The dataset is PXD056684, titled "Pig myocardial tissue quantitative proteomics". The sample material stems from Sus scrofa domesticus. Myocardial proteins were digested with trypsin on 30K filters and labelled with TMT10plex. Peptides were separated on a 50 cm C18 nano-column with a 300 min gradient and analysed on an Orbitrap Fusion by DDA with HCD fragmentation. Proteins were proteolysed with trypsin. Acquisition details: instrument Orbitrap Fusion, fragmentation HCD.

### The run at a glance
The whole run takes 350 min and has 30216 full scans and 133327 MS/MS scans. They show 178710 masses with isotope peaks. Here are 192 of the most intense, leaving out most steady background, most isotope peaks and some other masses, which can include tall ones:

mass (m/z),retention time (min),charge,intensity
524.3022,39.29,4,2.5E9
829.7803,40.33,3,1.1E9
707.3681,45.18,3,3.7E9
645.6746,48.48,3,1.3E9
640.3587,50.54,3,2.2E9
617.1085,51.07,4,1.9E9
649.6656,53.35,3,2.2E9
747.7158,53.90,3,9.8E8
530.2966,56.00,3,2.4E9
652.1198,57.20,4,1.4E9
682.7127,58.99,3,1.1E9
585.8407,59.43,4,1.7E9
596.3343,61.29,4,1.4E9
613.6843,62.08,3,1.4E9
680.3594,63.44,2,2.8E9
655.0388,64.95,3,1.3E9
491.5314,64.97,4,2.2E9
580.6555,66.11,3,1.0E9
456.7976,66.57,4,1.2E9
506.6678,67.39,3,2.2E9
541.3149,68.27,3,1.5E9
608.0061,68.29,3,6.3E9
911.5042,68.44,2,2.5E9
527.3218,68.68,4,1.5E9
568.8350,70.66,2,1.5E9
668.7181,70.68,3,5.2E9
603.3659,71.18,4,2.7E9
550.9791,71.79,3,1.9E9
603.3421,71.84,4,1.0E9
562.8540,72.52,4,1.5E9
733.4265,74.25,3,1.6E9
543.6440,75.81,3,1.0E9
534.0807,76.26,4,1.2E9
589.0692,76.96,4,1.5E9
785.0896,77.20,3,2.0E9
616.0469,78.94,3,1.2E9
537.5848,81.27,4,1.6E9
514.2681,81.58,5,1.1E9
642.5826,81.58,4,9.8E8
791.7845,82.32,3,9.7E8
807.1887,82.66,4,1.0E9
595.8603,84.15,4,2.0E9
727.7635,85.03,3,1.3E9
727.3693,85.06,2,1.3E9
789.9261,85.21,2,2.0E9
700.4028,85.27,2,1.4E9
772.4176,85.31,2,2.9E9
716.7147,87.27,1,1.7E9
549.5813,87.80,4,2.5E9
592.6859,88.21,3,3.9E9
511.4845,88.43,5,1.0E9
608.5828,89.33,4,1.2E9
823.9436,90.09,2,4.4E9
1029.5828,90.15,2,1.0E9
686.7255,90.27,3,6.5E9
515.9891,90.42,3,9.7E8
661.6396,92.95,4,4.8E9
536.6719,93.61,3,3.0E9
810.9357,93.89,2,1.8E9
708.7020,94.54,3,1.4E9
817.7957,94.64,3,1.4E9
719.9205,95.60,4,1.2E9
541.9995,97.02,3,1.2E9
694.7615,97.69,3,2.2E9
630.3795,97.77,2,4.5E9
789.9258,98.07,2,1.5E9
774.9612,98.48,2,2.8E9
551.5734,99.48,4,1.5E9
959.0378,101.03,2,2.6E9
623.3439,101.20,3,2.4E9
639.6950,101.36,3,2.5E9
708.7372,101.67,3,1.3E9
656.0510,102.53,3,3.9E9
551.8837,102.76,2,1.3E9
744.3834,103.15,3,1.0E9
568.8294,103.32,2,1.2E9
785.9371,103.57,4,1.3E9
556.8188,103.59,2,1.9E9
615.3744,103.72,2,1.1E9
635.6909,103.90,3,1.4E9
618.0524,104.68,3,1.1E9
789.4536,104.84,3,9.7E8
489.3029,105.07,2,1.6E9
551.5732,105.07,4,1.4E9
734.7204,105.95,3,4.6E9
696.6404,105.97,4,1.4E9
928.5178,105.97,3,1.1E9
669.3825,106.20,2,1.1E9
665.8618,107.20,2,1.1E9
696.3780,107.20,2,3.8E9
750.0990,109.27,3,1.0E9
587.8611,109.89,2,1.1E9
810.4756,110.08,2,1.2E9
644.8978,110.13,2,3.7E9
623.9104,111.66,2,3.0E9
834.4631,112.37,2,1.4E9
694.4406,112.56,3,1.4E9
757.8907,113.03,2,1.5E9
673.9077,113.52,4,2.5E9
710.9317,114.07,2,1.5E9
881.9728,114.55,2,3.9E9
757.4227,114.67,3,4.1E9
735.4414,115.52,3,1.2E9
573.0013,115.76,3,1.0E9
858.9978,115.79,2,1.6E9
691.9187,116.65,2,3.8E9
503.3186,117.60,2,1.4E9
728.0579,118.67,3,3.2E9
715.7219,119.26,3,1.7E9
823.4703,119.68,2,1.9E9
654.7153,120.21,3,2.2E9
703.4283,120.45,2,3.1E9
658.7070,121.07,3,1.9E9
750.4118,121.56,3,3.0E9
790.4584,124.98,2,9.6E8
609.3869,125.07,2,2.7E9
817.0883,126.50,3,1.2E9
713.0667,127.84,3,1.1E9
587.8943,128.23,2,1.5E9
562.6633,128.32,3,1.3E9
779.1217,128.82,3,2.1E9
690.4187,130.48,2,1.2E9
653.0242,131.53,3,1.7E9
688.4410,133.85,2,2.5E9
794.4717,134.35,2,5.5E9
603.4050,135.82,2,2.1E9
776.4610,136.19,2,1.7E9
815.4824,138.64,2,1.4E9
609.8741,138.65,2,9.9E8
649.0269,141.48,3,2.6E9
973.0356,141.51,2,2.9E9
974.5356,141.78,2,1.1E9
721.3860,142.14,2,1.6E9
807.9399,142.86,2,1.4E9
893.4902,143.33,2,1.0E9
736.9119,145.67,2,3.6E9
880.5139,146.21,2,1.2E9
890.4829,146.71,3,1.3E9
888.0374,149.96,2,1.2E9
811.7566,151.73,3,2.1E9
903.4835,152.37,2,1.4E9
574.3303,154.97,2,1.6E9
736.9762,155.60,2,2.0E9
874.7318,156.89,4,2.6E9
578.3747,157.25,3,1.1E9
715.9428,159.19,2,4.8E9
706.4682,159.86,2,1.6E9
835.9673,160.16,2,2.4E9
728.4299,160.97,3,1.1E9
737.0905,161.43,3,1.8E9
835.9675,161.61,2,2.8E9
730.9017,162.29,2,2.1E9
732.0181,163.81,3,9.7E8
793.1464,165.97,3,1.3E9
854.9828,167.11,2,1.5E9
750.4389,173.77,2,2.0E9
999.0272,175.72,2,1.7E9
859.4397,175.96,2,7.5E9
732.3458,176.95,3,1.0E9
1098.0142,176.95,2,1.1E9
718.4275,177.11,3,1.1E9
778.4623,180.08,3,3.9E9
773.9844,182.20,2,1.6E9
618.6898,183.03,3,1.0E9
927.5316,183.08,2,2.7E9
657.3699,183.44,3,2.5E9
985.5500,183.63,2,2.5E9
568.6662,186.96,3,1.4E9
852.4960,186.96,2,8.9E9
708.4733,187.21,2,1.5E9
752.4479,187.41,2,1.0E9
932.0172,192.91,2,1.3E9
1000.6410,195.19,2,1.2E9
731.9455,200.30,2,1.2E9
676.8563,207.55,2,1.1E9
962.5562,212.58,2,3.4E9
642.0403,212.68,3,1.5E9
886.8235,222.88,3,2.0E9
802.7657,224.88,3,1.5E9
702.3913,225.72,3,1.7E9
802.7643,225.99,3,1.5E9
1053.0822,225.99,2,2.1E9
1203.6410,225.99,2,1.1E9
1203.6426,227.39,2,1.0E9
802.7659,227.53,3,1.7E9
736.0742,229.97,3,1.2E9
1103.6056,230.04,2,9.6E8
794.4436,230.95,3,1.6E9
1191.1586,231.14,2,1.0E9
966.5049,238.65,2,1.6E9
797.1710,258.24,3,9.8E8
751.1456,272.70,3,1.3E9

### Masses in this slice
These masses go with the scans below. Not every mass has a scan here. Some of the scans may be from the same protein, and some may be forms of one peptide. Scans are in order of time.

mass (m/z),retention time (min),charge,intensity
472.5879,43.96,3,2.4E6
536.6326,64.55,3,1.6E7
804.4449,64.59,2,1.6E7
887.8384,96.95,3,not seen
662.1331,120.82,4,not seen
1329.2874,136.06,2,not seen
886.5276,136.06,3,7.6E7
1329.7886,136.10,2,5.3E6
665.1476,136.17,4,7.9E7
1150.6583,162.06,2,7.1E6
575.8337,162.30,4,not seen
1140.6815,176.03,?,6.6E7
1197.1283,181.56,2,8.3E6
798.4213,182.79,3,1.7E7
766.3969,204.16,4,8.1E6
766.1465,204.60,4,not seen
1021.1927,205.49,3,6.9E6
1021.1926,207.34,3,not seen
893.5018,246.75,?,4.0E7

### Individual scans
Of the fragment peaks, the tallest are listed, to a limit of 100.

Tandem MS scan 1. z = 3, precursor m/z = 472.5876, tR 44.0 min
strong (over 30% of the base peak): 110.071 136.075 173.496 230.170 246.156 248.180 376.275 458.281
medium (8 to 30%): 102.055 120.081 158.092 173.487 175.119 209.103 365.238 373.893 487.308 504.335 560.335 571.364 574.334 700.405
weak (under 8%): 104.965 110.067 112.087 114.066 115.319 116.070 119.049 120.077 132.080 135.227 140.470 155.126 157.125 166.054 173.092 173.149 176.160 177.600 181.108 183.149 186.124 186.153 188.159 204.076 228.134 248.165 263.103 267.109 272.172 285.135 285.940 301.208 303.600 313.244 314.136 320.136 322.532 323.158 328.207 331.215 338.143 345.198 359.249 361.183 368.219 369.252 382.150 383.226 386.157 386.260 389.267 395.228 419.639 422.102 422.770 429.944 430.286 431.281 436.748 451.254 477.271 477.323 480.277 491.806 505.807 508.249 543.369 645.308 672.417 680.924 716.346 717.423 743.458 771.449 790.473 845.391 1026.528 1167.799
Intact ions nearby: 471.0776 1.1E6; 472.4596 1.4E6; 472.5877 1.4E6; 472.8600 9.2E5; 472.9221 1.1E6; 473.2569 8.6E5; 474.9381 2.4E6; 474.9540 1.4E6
Assignments: 175.119 [y1 +R] | 246.156 [y2 +A] | 361.183 [y3 +D] | 508.249 [y4 +F] | 645.308 [y5 +H] | 323.158 [y5++] | 716.346 [y6 +A] | 845.391 [y7 +E] | 458.281 [b1 +(+229.16)-K(+100.02)] | 571.364 [b2 +I] | 700.405 [b3 +E] | 771.449 [b4 +A] | 158.092 [y1-NH3] | 430.286 [a1] | 543.369 [a2] | 672.417 [a3] | 320.136 [internal EAH-H2O] | 338.143 [internal EAH] | 102.055 [immonium E] | 110.071 [immonium H] | 112.087 [immonium R-NH3] | 120.081 [immonium F] | 230.170 [whole tag]
Putative peptide: (+229.16)-K(+100.02)IEAHFDAR
P(correct): 90%
From: Titin (A0A8D1CN76)

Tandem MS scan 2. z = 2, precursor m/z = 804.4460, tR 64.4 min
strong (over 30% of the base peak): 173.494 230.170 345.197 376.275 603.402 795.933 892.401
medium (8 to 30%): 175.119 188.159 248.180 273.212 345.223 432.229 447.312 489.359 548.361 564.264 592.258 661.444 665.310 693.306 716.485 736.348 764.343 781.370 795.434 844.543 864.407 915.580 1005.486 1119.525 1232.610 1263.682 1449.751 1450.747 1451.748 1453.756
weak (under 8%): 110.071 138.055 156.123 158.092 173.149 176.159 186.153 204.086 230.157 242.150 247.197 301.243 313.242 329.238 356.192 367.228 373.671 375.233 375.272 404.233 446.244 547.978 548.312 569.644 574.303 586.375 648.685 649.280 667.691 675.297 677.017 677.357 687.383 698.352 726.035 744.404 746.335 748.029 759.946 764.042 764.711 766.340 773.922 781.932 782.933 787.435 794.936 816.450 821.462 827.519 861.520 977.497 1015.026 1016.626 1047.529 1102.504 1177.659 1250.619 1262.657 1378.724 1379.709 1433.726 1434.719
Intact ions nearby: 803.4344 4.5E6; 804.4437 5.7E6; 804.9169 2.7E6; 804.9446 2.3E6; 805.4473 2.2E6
Assignments: 376.275 [y1 +K(+229.16)] | 489.359 [y2 +I] | 603.402 [y3 +N] | 716.485 [y4 +L] | 844.543 [y5 +Q] | 915.580 [y6 +A] | 1016.626 [y7 +T] | 1263.682 [y9 +SC(+57.02)] | 345.197 [b1 +(+229.16)-D] | 432.229 [b2 +S] | 592.258 [b3 +C(+57.02)] | 693.306 [b4 +T] | 764.343 [b5 +A] | 892.401 [b6 +Q] | 1005.486 [b7 +L] | 1119.525 [b8 +N] | 1232.610 [b9 +I] | 586.375 [y3-NH3] | 827.519 [y5-NH3] | 675.297 [b4-H2O] | 746.335 [b5-H2O] | 1102.504 [b8-NH3] | 404.233 [a2] | 564.264 [a3] | 665.310 [a4] | 736.348 [a5] | 864.407 [a6] | 977.497 [a7] | 795.434 [parent-H2O++] | 795.933 [parent-NH3++] | 242.150 [internal QL] | 356.192 [internal QLN] | 230.170 [whole tag]
Putative peptide: (+229.16)-DSC(+57.02)TAQLNIK(+229.16)
P(correct): 99%
From: a variant or close relative of Titin (A0A8D1CN76)

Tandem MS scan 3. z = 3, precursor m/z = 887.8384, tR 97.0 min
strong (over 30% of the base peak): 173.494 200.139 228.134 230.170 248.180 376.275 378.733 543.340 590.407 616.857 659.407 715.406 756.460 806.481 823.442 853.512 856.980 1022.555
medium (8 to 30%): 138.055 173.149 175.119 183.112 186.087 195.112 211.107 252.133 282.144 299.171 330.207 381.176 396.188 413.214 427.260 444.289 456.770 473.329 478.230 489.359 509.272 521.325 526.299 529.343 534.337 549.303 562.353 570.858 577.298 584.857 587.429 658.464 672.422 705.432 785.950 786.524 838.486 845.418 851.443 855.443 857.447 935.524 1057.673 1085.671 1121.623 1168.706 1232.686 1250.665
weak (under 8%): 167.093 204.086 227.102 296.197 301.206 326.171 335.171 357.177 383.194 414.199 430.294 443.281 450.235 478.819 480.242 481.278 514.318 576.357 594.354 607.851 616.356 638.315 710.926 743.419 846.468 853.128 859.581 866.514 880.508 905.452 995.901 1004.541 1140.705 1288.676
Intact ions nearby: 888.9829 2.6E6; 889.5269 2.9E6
Assignments: 376.275 [y1 +K(+229.16)] | 562.353 [y2 +W] | 659.407 [y3 +P] | 330.207 [y3++] | 756.460 [y4 +P] | 378.733 [y4++] | 853.512 [y5 +P] | 427.260 [y5++] | 715.406 [y11++] | 587.429 [b1 +(+229.16)-K(+229.16)] | 658.464 [b2 +A] | 786.524 [b3 +Q] | 444.289 [b4++ +T] | 1085.671 [b6 +PT] | 543.340 [b6++] | 616.857 [b7++ +M(+15.99)] | 534.337 [b6-H2O++] | 1168.706 [b7-CH4SO] | 607.851 [b7-H2O++] | 846.468 [b12-H2O++] | 1057.673 [a6] | 252.133 [internal PPG] | 326.171 [internal PEV] | 381.176 [internal PGPE] | 383.194 [internal GPEV] | 478.230 [internal PPGPE] | 480.242 [internal PGPEV] | 577.298 [internal PPGPEV] | 230.170 [whole tag]
Putative peptide: (+229.16)-K(+229.16)AQTPTM(+15.99)PPGPEVPPPWK(+229.16)
P(correct): 99%
From: Titin (A0A8D1CN76)

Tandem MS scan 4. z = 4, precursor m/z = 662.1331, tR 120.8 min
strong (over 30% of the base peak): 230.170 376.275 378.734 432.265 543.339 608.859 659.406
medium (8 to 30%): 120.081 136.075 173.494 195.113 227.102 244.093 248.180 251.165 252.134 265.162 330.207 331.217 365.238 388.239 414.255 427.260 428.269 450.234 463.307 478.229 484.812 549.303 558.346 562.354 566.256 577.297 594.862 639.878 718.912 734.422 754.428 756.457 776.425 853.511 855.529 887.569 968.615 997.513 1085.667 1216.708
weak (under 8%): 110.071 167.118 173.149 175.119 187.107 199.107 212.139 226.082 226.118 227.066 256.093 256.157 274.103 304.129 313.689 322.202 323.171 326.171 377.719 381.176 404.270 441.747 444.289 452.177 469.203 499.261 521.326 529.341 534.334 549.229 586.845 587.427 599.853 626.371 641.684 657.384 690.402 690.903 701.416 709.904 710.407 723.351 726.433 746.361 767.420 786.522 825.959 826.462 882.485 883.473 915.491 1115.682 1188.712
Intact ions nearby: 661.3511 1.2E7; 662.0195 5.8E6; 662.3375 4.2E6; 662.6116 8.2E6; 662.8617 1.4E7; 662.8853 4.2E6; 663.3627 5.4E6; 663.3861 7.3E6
Compared with scan 3, this peptide measures about 15.99 Da lighter. Recurring here: that scan's y1, y2, y3, y3++, y4, y4++, y5 and y5++. Shifted by that mass, divided by the ion's charge: that scan's b7++ to 608.859.
Assignments: 376.275 [y1 +K(+229.16)] | 562.354 [y2 +W] | 659.406 [y3 +P] | 330.207 [y3++] | 756.457 [y4 +P] | 378.734 [y4++] | 853.511 [y5 +P] | 427.260 [y5++] | 587.427 [b1 +(+229.16)-K(+229.16)] | 786.522 [b3 +AQ] | 887.569 [b4 +T] | 444.289 [b4++] | 1085.667 [b6 +PT] | 543.339 [b6++] | 1216.708 [b7 +M] | 608.859 [b7++] | 657.384 [b8++ +P] | 734.422 [b10++ +PG] | 534.334 [b6-H2O++] | 599.853 [b7-H2O++] | 1188.712 [a7] | 252.134 [internal PPG] | 326.171 [internal PEV] | 381.176 [internal PGPE] | 478.229 [internal PPGPE] | 577.297 [internal PPGPEV] | 230.170 [whole tag]
Putative peptide: (+229.16)-K(+229.16)AQTPTMPPGPEVPPPWK(+229.16)
P(correct): 99%
From: Titin (A0A8D1CN76)

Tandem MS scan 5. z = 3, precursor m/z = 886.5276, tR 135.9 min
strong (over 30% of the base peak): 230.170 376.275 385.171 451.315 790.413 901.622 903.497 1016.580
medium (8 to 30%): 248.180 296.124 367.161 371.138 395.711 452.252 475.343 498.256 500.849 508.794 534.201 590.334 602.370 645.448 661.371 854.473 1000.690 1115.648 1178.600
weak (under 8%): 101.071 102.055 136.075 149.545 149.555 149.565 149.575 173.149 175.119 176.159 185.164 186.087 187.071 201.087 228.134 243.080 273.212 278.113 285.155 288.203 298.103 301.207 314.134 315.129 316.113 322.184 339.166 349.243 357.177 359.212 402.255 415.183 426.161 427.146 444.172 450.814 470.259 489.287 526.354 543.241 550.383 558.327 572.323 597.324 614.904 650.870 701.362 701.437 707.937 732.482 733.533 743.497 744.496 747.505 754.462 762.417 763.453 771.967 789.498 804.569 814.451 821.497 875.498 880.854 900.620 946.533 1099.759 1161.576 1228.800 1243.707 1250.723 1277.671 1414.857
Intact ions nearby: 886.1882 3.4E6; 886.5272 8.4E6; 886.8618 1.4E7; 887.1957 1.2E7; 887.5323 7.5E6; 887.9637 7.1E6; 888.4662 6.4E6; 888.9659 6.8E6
Assignments: 376.275 [y1 +K(+229.16)] | 733.533 [y2 +K(+229.16)] | 804.569 [y3 +A] | 901.622 [y4 +P] | 451.315 [y4++] | 1000.690 [y5 +V] | 500.849 [y5++] | 1099.759 [y6 +V] | 550.383 [y6++] | 1228.800 [y7 +E] | 614.904 [y7++] | 1414.857 [y9 +GE] | 707.937 [y9++] | 771.967 [y10++ +Q] | 821.497 [y11++ +V] | 301.207 [b1 +(+229.16)-A] | 402.255 [b2 +T] | 489.287 [b3 +S] | 590.334 [b4 +T] | 661.371 [b5 +A] | 790.413 [b6 +E] | 903.497 [b7 +L] | 1016.580 [b8 +L] | 1115.648 [b9 +V] | 1243.707 [b10 +Q] | 763.453 [y10-NH3++] | 572.323 [b4-H2O] | 273.212 [a1] | 762.417 [a6] | 875.498 [a7] | 880.854 [parent-NH3+++] | 186.087 [internal QG] | 187.071 [internal GE] | 201.087 [internal AE] | 228.134 [internal VQ] | 285.155 [internal VQG] | 298.103 [internal GEE-H2O] | 315.129 [internal QGE] | 316.113 [internal GEE] | 415.183 [internal GEEV] | 444.172 [internal QGEE] | 526.354 [internal PAK(+229.16)] | 101.071 [immonium Q] | 102.055 [immonium E] | 230.170 [whole tag]
Putative peptide: (+229.16)-ATSTAELLVQGEEVVPAK(+229.16)K(+229.16)
P(correct): 99%
From: Titin (A0A8D1CN76)

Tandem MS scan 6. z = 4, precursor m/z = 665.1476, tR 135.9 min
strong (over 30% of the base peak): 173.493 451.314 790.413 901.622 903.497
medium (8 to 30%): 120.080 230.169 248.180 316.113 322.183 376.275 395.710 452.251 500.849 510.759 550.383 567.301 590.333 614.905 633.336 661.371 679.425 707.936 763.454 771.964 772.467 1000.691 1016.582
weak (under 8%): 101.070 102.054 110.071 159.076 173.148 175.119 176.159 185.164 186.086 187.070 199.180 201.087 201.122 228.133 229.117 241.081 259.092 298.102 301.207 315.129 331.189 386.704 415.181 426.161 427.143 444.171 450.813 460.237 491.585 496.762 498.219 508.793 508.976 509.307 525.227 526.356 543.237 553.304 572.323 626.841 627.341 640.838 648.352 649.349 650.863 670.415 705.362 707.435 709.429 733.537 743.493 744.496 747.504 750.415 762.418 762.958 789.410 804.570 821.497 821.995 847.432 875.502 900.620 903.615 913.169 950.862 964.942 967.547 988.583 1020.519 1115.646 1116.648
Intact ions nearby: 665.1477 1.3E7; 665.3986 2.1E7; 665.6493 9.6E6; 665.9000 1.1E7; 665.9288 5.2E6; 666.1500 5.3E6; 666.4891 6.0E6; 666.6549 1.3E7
The same neutral mass as scan 5, in a different charge state and at about the same time. Recurring here: that scan's y4++, y5, y5++, y6++, y7++, y9++, y10++ and y11++.
Assignments: 376.275 [y1 +K(+229.16)] | 733.537 [y2 +K(+229.16)] | 804.570 [y3 +A] | 901.622 [y4 +P] | 451.314 [y4++] | 1000.691 [y5 +V] | 500.849 [y5++] | 550.383 [y6++ +V] | 614.905 [y7++ +E] | 679.425 [y8++ +E] | 707.936 [y9++ +G] | 771.964 [y10++ +Q] | 821.497 [y11++ +V] | 301.207 [b1 +(+229.16)-A] | 590.333 [b4 +TST] | 661.371 [b5 +A] | 790.413 [b6 +E] | 903.497 [b7 +L] | 1016.582 [b8 +L] | 1115.646 [b9 +V] | 670.415 [y8-H2O++] | 762.958 [y10-H2O++] | 763.454 [y10-NH3++] | 572.323 [b4-H2O] | 762.418 [a6] | 875.502 [a7] | 988.583 [a8] | 159.076 [internal GE-CO] | 186.086 [internal QG] | 187.070 [internal GE] | 201.087 [internal AE] | 201.122 [internal EV-CO] | 228.133 [internal VQ] | 229.117 [internal EV] | 241.081 [internal EE-H2O] | 259.092 [internal EE] | 298.102 [internal GEE-H2O] | 315.129 [internal QGE] | 316.113 [internal GEE] | 415.181 [internal GEEV] | 444.171 [internal QGEE] | 526.356 [internal PAK(+229.16)] | 101.070 [immonium Q] | 102.054 [immonium E] | 230.169 [whole tag] | 772.467 [y10++ 13C] | 821.995 [y11++ 13C] | 1116.648 [b9 13C]
Putative peptide: (+229.16)-ATSTAELLVQGEEVVPAK(+229.16)K(+229.16)
P(correct): 99%
From: Titin (A0A8D1CN76)

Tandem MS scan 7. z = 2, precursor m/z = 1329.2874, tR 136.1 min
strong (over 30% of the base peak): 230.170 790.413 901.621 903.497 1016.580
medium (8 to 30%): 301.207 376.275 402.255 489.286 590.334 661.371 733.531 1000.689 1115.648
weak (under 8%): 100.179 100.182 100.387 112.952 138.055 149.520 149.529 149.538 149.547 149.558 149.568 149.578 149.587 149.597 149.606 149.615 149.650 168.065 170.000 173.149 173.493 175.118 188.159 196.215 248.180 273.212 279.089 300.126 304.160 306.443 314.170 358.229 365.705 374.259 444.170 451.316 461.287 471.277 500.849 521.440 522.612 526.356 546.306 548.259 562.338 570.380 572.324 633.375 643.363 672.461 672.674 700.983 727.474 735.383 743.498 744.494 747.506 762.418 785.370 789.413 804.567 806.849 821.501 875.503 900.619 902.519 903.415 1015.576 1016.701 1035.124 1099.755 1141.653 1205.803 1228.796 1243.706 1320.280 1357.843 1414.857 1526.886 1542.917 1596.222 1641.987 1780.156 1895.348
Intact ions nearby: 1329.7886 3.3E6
The same neutral mass as scan 5, at another charge and at about the same time. The peaks in common include scan 5's y2, y3, y4, y5, y6, y7, y9 and y11++.
Assignments: 376.275 [y1 +K(+229.16)] | 733.531 [y2 +K(+229.16)] | 804.567 [y3 +A] | 901.621 [y4 +P] | 1000.689 [y5 +V] | 1099.755 [y6 +V] | 1228.796 [y7 +E] | 1357.843 [y8 +E] | 1414.857 [y9 +G] | 1542.917 [y10 +Q] | 1641.987 [y11 +V] | 821.501 [y11++] | 301.207 [b1 +(+229.16)-A] | 402.255 [b2 +T] | 489.286 [b3 +S] | 590.334 [b4 +T] | 661.371 [b5 +A] | 790.413 [b6 +E] | 903.497 [b7 +L] | 1016.580 [b8 +L] | 1115.648 [b9 +V] | 1243.706 [b10 +Q] | 1141.653 [b18++] | 471.277 [b3-H2O] | 572.324 [b4-H2O] | 643.363 [b5-H2O] | 273.212 [a1] | 374.259 [a2] | 461.287 [a3] | 562.338 [a4] | 633.375 [a5] | 762.418 [a6] | 875.503 [a7] | 1320.280 [parent-H2O++] | 314.170 [internal AEL] | 444.170 [internal QGEE] | 526.356 [internal PAK(+229.16)] | 230.170 [whole tag]
Putative peptide: (+229.16)-ATSTAELLVQGEEVVPAK(+229.16)K(+229.16)
P(correct): 99%
From: Titin (A0A8D1CN76)

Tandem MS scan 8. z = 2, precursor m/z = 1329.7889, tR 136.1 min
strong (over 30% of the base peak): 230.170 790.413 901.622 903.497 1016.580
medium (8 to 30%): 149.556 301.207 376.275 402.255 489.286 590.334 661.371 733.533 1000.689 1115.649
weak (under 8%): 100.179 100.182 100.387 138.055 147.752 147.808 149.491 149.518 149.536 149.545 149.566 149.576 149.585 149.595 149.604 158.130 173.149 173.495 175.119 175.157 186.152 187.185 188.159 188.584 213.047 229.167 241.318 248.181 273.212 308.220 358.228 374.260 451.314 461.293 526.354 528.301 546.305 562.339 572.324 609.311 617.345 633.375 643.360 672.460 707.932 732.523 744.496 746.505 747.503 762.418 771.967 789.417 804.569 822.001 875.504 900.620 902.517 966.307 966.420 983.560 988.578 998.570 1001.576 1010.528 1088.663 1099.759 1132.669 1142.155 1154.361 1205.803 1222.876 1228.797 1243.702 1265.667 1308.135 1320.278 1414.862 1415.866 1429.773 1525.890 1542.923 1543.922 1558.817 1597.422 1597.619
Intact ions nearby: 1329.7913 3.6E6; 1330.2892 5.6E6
Assignments: 376.275 [y1 +K(+229.16)] | 733.533 [y2 +K(+229.16)] | 804.569 [y3 +A] | 901.622 [y4 +P] | 1000.689 [y5 +V] | 1099.759 [y6 +V] | 1228.797 [y7 +E] | 1414.862 [y9 +GE] | 707.932 [y9++] | 1542.923 [y10 +Q] | 771.967 [y10++] | 301.207 [b1 +(+229.16)-A] | 402.255 [b2 +T] | 489.286 [b3 +S] | 590.334 [b4 +T] | 661.371 [b5 +A] | 790.413 [b6 +E] | 903.497 [b7 +L] | 1016.580 [b8 +L] | 1115.649 [b9 +V] | 1243.702 [b10 +Q] | 1429.773 [b12 +GE] | 1558.817 [b13 +E] | 1525.890 [y10-NH3] | 572.324 [b4-H2O] | 643.360 [b5-H2O] | 998.570 [b8-H2O] | 273.212 [a1] | 374.260 [a2] | 461.293 [a3] | 562.339 [a4] | 633.375 [a5] | 762.418 [a6] | 875.504 [a7] | 1320.278 [parent-H2O++] | 526.354 [internal PAK(+229.16)] | 230.170 [whole tag] | 1415.866 [y9 13C] | 1543.922 [y10 13C]
Putative peptide: (+229.16)-ATSTAELLVQGEEVVPAK(+229.16)K(+229.16) with an M+1 precursor
P(correct): 99%
From: Titin (A0A8D1CN76)

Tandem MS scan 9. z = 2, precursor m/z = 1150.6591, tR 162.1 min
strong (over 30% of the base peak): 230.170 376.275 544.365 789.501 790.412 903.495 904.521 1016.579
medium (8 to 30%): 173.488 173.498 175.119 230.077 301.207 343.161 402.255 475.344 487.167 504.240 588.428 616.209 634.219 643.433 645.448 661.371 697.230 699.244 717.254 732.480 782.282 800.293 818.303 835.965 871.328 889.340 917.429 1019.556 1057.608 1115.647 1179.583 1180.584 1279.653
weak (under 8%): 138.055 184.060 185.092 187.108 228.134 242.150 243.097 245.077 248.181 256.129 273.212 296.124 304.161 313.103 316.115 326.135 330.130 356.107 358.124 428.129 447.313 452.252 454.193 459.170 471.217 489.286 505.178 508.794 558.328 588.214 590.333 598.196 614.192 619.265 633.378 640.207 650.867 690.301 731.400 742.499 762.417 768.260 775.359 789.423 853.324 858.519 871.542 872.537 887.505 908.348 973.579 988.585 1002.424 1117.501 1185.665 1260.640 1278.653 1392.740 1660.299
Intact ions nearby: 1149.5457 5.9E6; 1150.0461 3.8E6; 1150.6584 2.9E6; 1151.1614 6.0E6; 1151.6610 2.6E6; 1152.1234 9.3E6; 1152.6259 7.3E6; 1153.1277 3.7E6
Compared with scan 7, the neutral mass is about 357.26 Da lighter. Shared peaks include that scan's b3, b4, b5, b6, b7, b8, b9 and y1. Shifted by that mass: that scan's y3 to 447.313 (y2 here), y4 to 544.365 (y3 here), y5 to 643.433 (y4 here), y6 to 742.499 (y5 here), y7 to 871.542 (y6 here).
Assignments: 376.275 [y1 +K(+229.16)] | 447.313 [y2 +A] | 544.365 [y3 +P] | 643.433 [y4 +V] | 742.499 [y5 +V] | 871.542 [y6 +E] | 1057.608 [y8 +GE] | 1185.665 [y9 +Q] | 301.207 [b1 +(+229.16)-A] | 402.255 [b2 +T] | 489.286 [b3 +S] | 590.333 [b4 +T] | 661.371 [b5 +A] | 790.412 [b6 +E] | 903.495 [b7 +L] | 1016.579 [b8 +L] | 1115.647 [b9 +V] | 273.212 [a1] | 633.378 [a5] | 762.417 [a6] | 988.585 [a8] | 316.115 [internal GEE] | 230.170 [whole tag]
Putative peptide: (+229.16)-ATSTAELLVQGEEVVPAK(+229.16)
P(correct): 99%
From: Titin (A0A8D1CN76)

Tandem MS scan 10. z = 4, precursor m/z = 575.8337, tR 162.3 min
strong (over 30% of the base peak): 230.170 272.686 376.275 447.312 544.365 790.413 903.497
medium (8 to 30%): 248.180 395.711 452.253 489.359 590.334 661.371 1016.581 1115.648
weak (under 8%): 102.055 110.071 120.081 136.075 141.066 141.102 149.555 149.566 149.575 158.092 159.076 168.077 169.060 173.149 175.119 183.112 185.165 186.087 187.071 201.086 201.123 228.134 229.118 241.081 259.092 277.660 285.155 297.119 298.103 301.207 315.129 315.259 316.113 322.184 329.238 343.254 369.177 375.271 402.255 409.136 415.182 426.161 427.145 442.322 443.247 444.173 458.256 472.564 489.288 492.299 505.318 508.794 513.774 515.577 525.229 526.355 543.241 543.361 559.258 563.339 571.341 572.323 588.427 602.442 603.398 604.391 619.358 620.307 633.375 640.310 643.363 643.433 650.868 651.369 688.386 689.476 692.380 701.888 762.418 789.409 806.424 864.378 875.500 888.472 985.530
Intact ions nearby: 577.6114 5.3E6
Same neutral mass as scan 9, in a different charge state and at about the same time. The peaks in common include that scan's b6, b7, b8, b9, y1, y2, y3 and y4.
Assignments: 376.275 [y1 +K(+229.16)] | 447.312 [y2 +A] | 544.365 [y3 +P] | 272.686 [y3++] | 643.433 [y4 +V] | 301.207 [b1 +(+229.16)-A] | 402.255 [b2 +T] | 489.288 [b3 +S] | 590.334 [b4 +T] | 661.371 [b5 +A] | 790.413 [b6 +E] | 903.497 [b7 +L] | 1016.581 [b8 +L] | 1115.648 [b9 +V] | 526.355 [y3-H2O] | 572.323 [b4-H2O] | 643.363 [b5-H2O] | 633.375 [a5] | 762.418 [a6] | 875.500 [a7] | 158.092 [internal QG-CO] | 159.076 [internal GE-CO] | 169.060 [internal GE-H2O] | 186.087 [internal QG] | 187.071 [internal GE] | 201.086 [internal AE] | 201.123 [internal EV-CO] | 228.134 [internal VQ] | 229.118 [internal EV] | 241.081 [internal EE-H2O] | 259.092 [internal EE] | 285.155 [internal VQG] | 297.119 [internal QGE-H2O] | 298.103 [internal GEE-H2O] | 315.129 [internal QGE] | 316.113 [internal GEE] | 415.182 [internal GEEV] | 444.173 [internal QGEE] | 102.055 [immonium E] | 230.170 [whole tag]
Putative peptide: (+229.16)-ATSTAELLVQGEEVVPAK(+229.16)
P(correct): 99%
From: Titin (A0A8D1CN76)

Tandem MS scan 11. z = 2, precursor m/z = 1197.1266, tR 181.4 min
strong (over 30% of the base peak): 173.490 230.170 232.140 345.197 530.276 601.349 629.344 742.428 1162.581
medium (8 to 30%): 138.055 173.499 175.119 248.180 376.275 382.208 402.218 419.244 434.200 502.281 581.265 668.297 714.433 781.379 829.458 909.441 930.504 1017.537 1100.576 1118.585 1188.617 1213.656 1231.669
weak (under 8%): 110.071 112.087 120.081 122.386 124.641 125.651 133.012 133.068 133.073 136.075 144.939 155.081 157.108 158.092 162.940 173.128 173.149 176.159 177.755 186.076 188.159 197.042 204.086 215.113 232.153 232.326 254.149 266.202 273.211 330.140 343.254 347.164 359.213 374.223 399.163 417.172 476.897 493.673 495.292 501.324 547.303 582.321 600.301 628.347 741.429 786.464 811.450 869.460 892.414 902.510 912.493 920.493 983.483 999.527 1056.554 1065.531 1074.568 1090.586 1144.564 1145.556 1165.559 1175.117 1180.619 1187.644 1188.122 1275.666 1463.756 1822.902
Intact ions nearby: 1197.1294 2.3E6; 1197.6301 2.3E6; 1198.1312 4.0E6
Assignments: 175.119 [y1 +R] | 232.140 [y2 +G] | 347.164 [y3 +D] | 434.200 [y4 +S] | 581.265 [y5 +F] | 668.297 [y6 +S] | 781.379 [y7 +I] | 909.441 [y8 +Q] | 1065.531 [y10 +GV] | 1162.581 [y11 +P] | 1275.666 [y12 +L] | 1463.756 [y14 +ST] | 345.197 [b1 +(+229.16)-D] | 402.218 [b2 +G] | 530.276 [b3 +Q] | 629.344 [b4 +V] | 742.428 [b5 +I] | 829.458 [b6 +S] | 930.504 [b7 +T] | 1017.537 [b8 +S] | 1118.585 [b9 +T] | 1231.669 [b10 +L] | 157.108 [y1-H2O] | 158.092 [y1-NH3] | 215.113 [y2-NH3] | 330.140 [y3-NH3] | 417.172 [y4-NH3] | 892.414 [y8-NH3] | 1144.564 [y11-H2O] | 1145.556 [y11-NH3] | 811.450 [b6-H2O] | 912.493 [b7-H2O] | 999.527 [b8-H2O] | 1100.576 [b9-H2O] | 1213.656 [b10-H2O] | 374.223 [a2] | 502.281 [a3] | 601.349 [a4] | 714.433 [a5] | 902.510 [a7] | 1090.586 [a9] | 1188.122 [parent-H2O++] | 1188.617 [parent-NH3++] | 155.081 [internal PG] | 254.149 [internal PGV] | 382.208 [internal PGVQ] | 495.292 [internal PGVQI] | 582.321 [internal PGVQIS] | 112.087 [immonium R-NH3] | 120.081 [immonium F] | 230.170 [whole tag]
Putative peptide: (+229.16)-DGQVISTSTLPGVQISFSDGR
P(correct): 99%
From: Titin (A0A8D1CN76)

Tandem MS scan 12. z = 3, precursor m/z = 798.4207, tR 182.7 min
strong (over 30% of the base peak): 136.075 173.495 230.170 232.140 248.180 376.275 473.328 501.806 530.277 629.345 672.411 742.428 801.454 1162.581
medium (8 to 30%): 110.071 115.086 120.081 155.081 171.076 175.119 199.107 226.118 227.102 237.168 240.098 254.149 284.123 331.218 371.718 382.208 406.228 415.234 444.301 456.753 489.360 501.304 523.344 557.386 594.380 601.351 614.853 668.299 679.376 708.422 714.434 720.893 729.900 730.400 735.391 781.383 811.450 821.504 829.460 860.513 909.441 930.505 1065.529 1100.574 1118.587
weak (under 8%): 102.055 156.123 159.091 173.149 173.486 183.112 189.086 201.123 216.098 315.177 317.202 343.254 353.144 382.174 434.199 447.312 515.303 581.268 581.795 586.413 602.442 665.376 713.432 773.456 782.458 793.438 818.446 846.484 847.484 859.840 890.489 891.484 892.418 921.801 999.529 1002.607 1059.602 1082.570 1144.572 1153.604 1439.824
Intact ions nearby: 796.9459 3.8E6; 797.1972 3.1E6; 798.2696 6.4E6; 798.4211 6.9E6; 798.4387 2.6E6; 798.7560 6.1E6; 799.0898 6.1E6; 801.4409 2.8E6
The same neutral mass as scan 11, in a different charge state. Recurring here: scan 11's y2, y4, y5, y6, y7, y8, y10 and y11.
Assignments: 175.119 [y1 +R] | 232.140 [y2 +G] | 434.199 [y4 +SD] | 581.268 [y5 +F] | 668.299 [y6 +S] | 781.383 [y7 +I] | 909.441 [y8 +Q] | 1065.529 [y10 +GV] | 1162.581 [y11 +P] | 581.795 [y11++] | 530.277 [b3 +(+229.16)-DGQ] | 629.345 [b4 +V] | 742.428 [b5 +I] | 829.460 [b6 +S] | 930.505 [b7 +T] | 1118.587 [b9 +ST] | 892.418 [y8-NH3] | 1144.572 [y11-H2O] | 811.450 [b6-H2O] | 999.529 [b8-H2O] | 1100.574 [b9-H2O] | 317.202 [a1] | 601.351 [a4] | 714.434 [a5] | 254.149 [internal PGV] | 382.208 [internal PGVQ] | 120.081 [immonium F] | 230.170 [whole tag]
Putative peptide: (+229.16)-DGQVISTSTLPGVQISFSDGR
P(correct): 99%
From: Titin (A0A8D1CN76)

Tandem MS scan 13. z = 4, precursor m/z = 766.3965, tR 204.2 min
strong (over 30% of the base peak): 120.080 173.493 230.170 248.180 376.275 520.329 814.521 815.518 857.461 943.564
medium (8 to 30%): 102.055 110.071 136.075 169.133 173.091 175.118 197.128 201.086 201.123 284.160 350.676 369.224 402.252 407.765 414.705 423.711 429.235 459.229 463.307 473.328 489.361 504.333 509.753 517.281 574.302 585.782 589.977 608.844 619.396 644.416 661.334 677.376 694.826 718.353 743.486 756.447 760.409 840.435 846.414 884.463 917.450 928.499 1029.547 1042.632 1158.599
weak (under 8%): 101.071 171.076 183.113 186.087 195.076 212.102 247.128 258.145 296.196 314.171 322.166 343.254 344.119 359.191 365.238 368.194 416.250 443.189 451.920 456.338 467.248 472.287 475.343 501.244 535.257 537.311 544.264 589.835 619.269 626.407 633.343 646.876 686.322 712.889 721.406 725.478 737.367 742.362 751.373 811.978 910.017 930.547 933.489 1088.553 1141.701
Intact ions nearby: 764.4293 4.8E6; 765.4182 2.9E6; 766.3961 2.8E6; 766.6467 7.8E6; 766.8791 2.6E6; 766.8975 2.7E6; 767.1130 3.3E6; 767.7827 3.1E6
Assignments: 175.118 [y1 +R] | 760.409 [y6] | 857.461 [y7 +P] | 429.235 [y7++] | 928.499 [y8 +A] | 1029.547 [y9 +T] | 402.252 [b2 +(+229.16)-AT] | 517.281 [b3 +N(+0.98)] | 574.302 [b4 +G] | 661.334 [b5 +S] | 718.353 [b6 +G] | 846.414 [b7 +Q] | 917.450 [b8 +A] | 840.435 [y7-NH3] | 884.463 [y16-NH3++] | 633.343 [a5] | 314.171 [internal AEL] | 101.071 [immonium Q] | 102.055 [immonium E] | 120.080 [immonium F] | 230.170 [whole tag]
Putative peptide: (+229.16)-ATN(+0.98)GSGQATSTAELLVTAETAPPNFVQR with an M+1 precursor
P(correct): 90%
From: Titin (A0A8D1CN76)

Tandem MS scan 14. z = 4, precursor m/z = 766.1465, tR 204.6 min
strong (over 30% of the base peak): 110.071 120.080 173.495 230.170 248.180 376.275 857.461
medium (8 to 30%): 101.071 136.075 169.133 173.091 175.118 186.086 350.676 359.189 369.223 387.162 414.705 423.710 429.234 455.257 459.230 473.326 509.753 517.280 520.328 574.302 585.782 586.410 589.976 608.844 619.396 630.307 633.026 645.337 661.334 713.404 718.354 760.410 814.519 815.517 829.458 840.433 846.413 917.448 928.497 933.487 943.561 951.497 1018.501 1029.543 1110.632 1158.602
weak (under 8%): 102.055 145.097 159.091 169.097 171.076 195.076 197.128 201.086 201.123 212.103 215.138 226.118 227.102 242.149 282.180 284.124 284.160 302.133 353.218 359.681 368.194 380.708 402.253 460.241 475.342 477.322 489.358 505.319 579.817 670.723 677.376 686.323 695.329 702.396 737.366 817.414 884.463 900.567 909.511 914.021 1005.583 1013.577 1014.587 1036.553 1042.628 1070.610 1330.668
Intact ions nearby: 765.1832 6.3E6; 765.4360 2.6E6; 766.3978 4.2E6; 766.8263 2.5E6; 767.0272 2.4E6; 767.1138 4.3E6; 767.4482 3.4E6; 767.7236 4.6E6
Assignments: 175.118 [y1 +R] | 760.410 [y6] | 380.708 [y6++] | 857.461 [y7 +P] | 429.234 [y7++] | 928.497 [y8 +A] | 1029.543 [y9 +T] | 1330.668 [y12 +TAE] | 402.253 [b2 +(+229.16)-AT] | 517.280 [b3 +N(+0.98)] | 574.302 [b4 +G] | 661.334 [b5 +S] | 718.354 [b6 +G] | 846.413 [b7 +Q] | 917.448 [b8 +A] | 1018.501 [b9 +T] | 840.433 [y7-NH3] | 884.463 [y16-NH3++] | 284.124 [internal TAE-H2O] | 302.133 [internal TAE] | 101.071 [immonium Q] | 102.055 [immonium E] | 120.080 [immonium F] | 230.170 [whole tag]
Putative peptide: (+229.16)-ATN(+0.98)GSGQATSTAELLVTAETAPPNFVQR
P(correct): 95%
From: Titin (A0A8D1CN76)

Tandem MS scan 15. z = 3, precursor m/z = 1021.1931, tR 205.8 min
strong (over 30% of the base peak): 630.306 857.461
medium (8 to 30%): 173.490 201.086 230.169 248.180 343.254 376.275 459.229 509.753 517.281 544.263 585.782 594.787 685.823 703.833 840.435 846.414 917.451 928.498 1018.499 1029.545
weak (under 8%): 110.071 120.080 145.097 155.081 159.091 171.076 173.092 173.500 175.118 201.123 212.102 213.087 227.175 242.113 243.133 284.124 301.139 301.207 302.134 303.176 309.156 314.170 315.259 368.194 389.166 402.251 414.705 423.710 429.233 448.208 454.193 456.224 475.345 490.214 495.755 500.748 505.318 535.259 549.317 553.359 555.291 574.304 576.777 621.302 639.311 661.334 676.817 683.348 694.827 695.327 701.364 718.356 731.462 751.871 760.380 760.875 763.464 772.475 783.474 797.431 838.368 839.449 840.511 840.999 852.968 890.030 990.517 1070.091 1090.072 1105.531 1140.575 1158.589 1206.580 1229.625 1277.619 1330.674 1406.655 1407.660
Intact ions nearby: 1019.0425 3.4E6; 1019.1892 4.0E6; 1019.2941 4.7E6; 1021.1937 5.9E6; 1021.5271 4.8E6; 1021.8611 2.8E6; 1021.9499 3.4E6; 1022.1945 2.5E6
The same neutral mass as scan 14, at another charge. The peaks in common include that scan's b8, b9, y1, y7, y7++, y8, y9 and y12.
Assignments: 175.118 [y1 +R] | 303.176 [y2 +Q] | 549.317 [y4 +FV] | 857.461 [y7 +PPN] | 429.233 [y7++] | 928.498 [y8 +A] | 1029.545 [y9 +T] | 1158.589 [y10 +E] | 1229.625 [y11 +A] | 1330.674 [y12 +T] | 301.207 [b1 +(+229.16)-A] | 402.251 [b2 +T] | 517.281 [b3 +N(+0.98)] | 574.304 [b4 +G] | 661.334 [b5 +S] | 718.356 [b6 +G] | 846.414 [b7 +Q] | 917.451 [b8 +A] | 1018.499 [b9 +T] | 1105.531 [b10 +S] | 1206.580 [b11 +T] | 1277.619 [b12 +A] | 1406.655 [b13 +E] | 840.435 [y7-NH3] | 1140.575 [y10-H2O] | 284.124 [internal TAE-H2O] | 302.134 [internal TAE] | 309.156 [internal PPN] | 314.170 [internal AEL] | 389.166 [internal STAE] | 456.224 [internal PPNF] | 555.291 [internal PPNFV] | 683.348 [internal PPNFVQ] | 120.080 [immonium F] | 230.169 [whole tag] | 1407.660 [b13 13C]
Putative peptide: (+229.16)-ATN(+0.98)GSGQATSTAELLVTAETAPPNFVQR
P(correct): 98%
From: Titin (A0A8D1CN76)

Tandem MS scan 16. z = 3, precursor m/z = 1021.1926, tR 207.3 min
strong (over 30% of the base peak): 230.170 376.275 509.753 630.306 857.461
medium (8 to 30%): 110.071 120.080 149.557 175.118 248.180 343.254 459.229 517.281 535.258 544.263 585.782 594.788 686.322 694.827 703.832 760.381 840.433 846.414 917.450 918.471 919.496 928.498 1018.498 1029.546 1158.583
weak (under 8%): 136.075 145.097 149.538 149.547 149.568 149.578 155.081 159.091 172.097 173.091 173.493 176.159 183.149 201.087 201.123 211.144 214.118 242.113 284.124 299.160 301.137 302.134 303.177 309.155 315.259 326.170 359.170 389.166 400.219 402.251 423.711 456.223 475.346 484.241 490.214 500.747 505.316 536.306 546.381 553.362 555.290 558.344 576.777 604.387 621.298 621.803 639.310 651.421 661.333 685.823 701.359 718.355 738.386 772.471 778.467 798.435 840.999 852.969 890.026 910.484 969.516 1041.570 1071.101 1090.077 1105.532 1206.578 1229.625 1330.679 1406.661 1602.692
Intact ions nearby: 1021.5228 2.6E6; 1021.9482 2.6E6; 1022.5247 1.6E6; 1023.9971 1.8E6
The same neutral mass as scan 14, at another charge, but 3 min later. Shared peaks include that scan's b7, b8, b9, y1, y7, y8, y9 and y12.
Assignments: 175.118 [y1 +R] | 303.177 [y2 +Q] | 857.461 [y7] | 928.498 [y8 +A] | 1029.546 [y9 +T] | 1158.583 [y10 +E] | 1229.625 [y11 +A] | 1330.679 [y12 +T] | 402.251 [b2 +(+229.16)-AT] | 517.281 [b3 +N(+0.98)] | 661.333 [b5 +GS] | 718.355 [b6 +G] | 846.414 [b7 +Q] | 917.450 [b8 +A] | 1018.498 [b9 +T] | 1105.532 [b10 +S] | 1206.578 [b11 +T] | 1406.661 [b13 +AE] | 840.433 [y7-NH3] | 919.496 [y17-H2O++] | 284.124 [internal TAE-H2O] | 302.134 [internal TAE] | 309.155 [internal PPN] | 359.170 [internal PNF] | 389.166 [internal STAE] | 456.223 [internal PPNF] | 555.290 [internal PPNFV] | 120.080 [immonium F] | 230.170 [whole tag]
Putative peptide: (+229.16)-ATN(+0.98)GSGQATSTAELLVTAETAPPNFVQR
P(correct): 95%
From: Titin (A0A8D1CN76)

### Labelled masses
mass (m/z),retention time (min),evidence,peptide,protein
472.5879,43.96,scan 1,(+229.16)-K(+100.02)IEAHFDAR,Titin (A0A8D1CN76)
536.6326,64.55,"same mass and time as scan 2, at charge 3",(+229.16)-DSC(+57.02)TAQLNIK(+229.16),a variant or close relative of Titin (A0A8D1CN76)
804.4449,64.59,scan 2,(+229.16)-DSC(+57.02)TAQLNIK(+229.16),a variant or close relative of Titin (A0A8D1CN76)
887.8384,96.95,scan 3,(+229.16)-K(+229.16)AQTPTM(+15.99)PPGPEVPPPWK(+229.16),Titin (A0A8D1CN76)
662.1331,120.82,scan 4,(+229.16)-K(+229.16)AQTPTMPPGPEVPPPWK(+229.16),Titin (A0A8D1CN76)
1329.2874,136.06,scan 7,(+229.16)-ATSTAELLVQGEEVVPAK(+229.16)K(+229.16),Titin (A0A8D1CN76)
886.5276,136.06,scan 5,(+229.16)-ATSTAELLVQGEEVVPAK(+229.16)K(+229.16),Titin (A0A8D1CN76)
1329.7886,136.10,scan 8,(+229.16)-ATSTAELLVQGEEVVPAK(+229.16)K(+229.16) with an M+1 precursor,Titin (A0A8D1CN76)
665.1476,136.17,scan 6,(+229.16)-ATSTAELLVQGEEVVPAK(+229.16)K(+229.16),Titin (A0A8D1CN76)
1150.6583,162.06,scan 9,(+229.16)-ATSTAELLVQGEEVVPAK(+229.16),Titin (A0A8D1CN76)
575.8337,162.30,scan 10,(+229.16)-ATSTAELLVQGEEVVPAK(+229.16),Titin (A0A8D1CN76)
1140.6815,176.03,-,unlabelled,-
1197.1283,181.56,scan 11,(+229.16)-DGQVISTSTLPGVQISFSDGR,Titin (A0A8D1CN76)
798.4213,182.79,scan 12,(+229.16)-DGQVISTSTLPGVQISFSDGR,Titin (A0A8D1CN76)
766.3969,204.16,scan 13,(+229.16)-ATN(+0.98)GSGQATSTAELLVTAETAPPNFVQR with an M+1 precursor,Titin (A0A8D1CN76)
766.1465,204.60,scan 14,(+229.16)-ATN(+0.98)GSGQATSTAELLVTAETAPPNFVQR,Titin (A0A8D1CN76)
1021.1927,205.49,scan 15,(+229.16)-ATN(+0.98)GSGQATSTAELLVTAETAPPNFVQR,Titin (A0A8D1CN76)
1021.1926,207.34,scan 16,(+229.16)-ATN(+0.98)GSGQATSTAELLVTAETAPPNFVQR,Titin (A0A8D1CN76)
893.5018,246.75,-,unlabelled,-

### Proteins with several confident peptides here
- Scans 1, 2, 3, 4, 5, 6, 7, 8, 9, 10, 11, 12, 13, 14, 15 and 16: 7 peptides of Titin (A0A8D1CN76) or of its close relatives.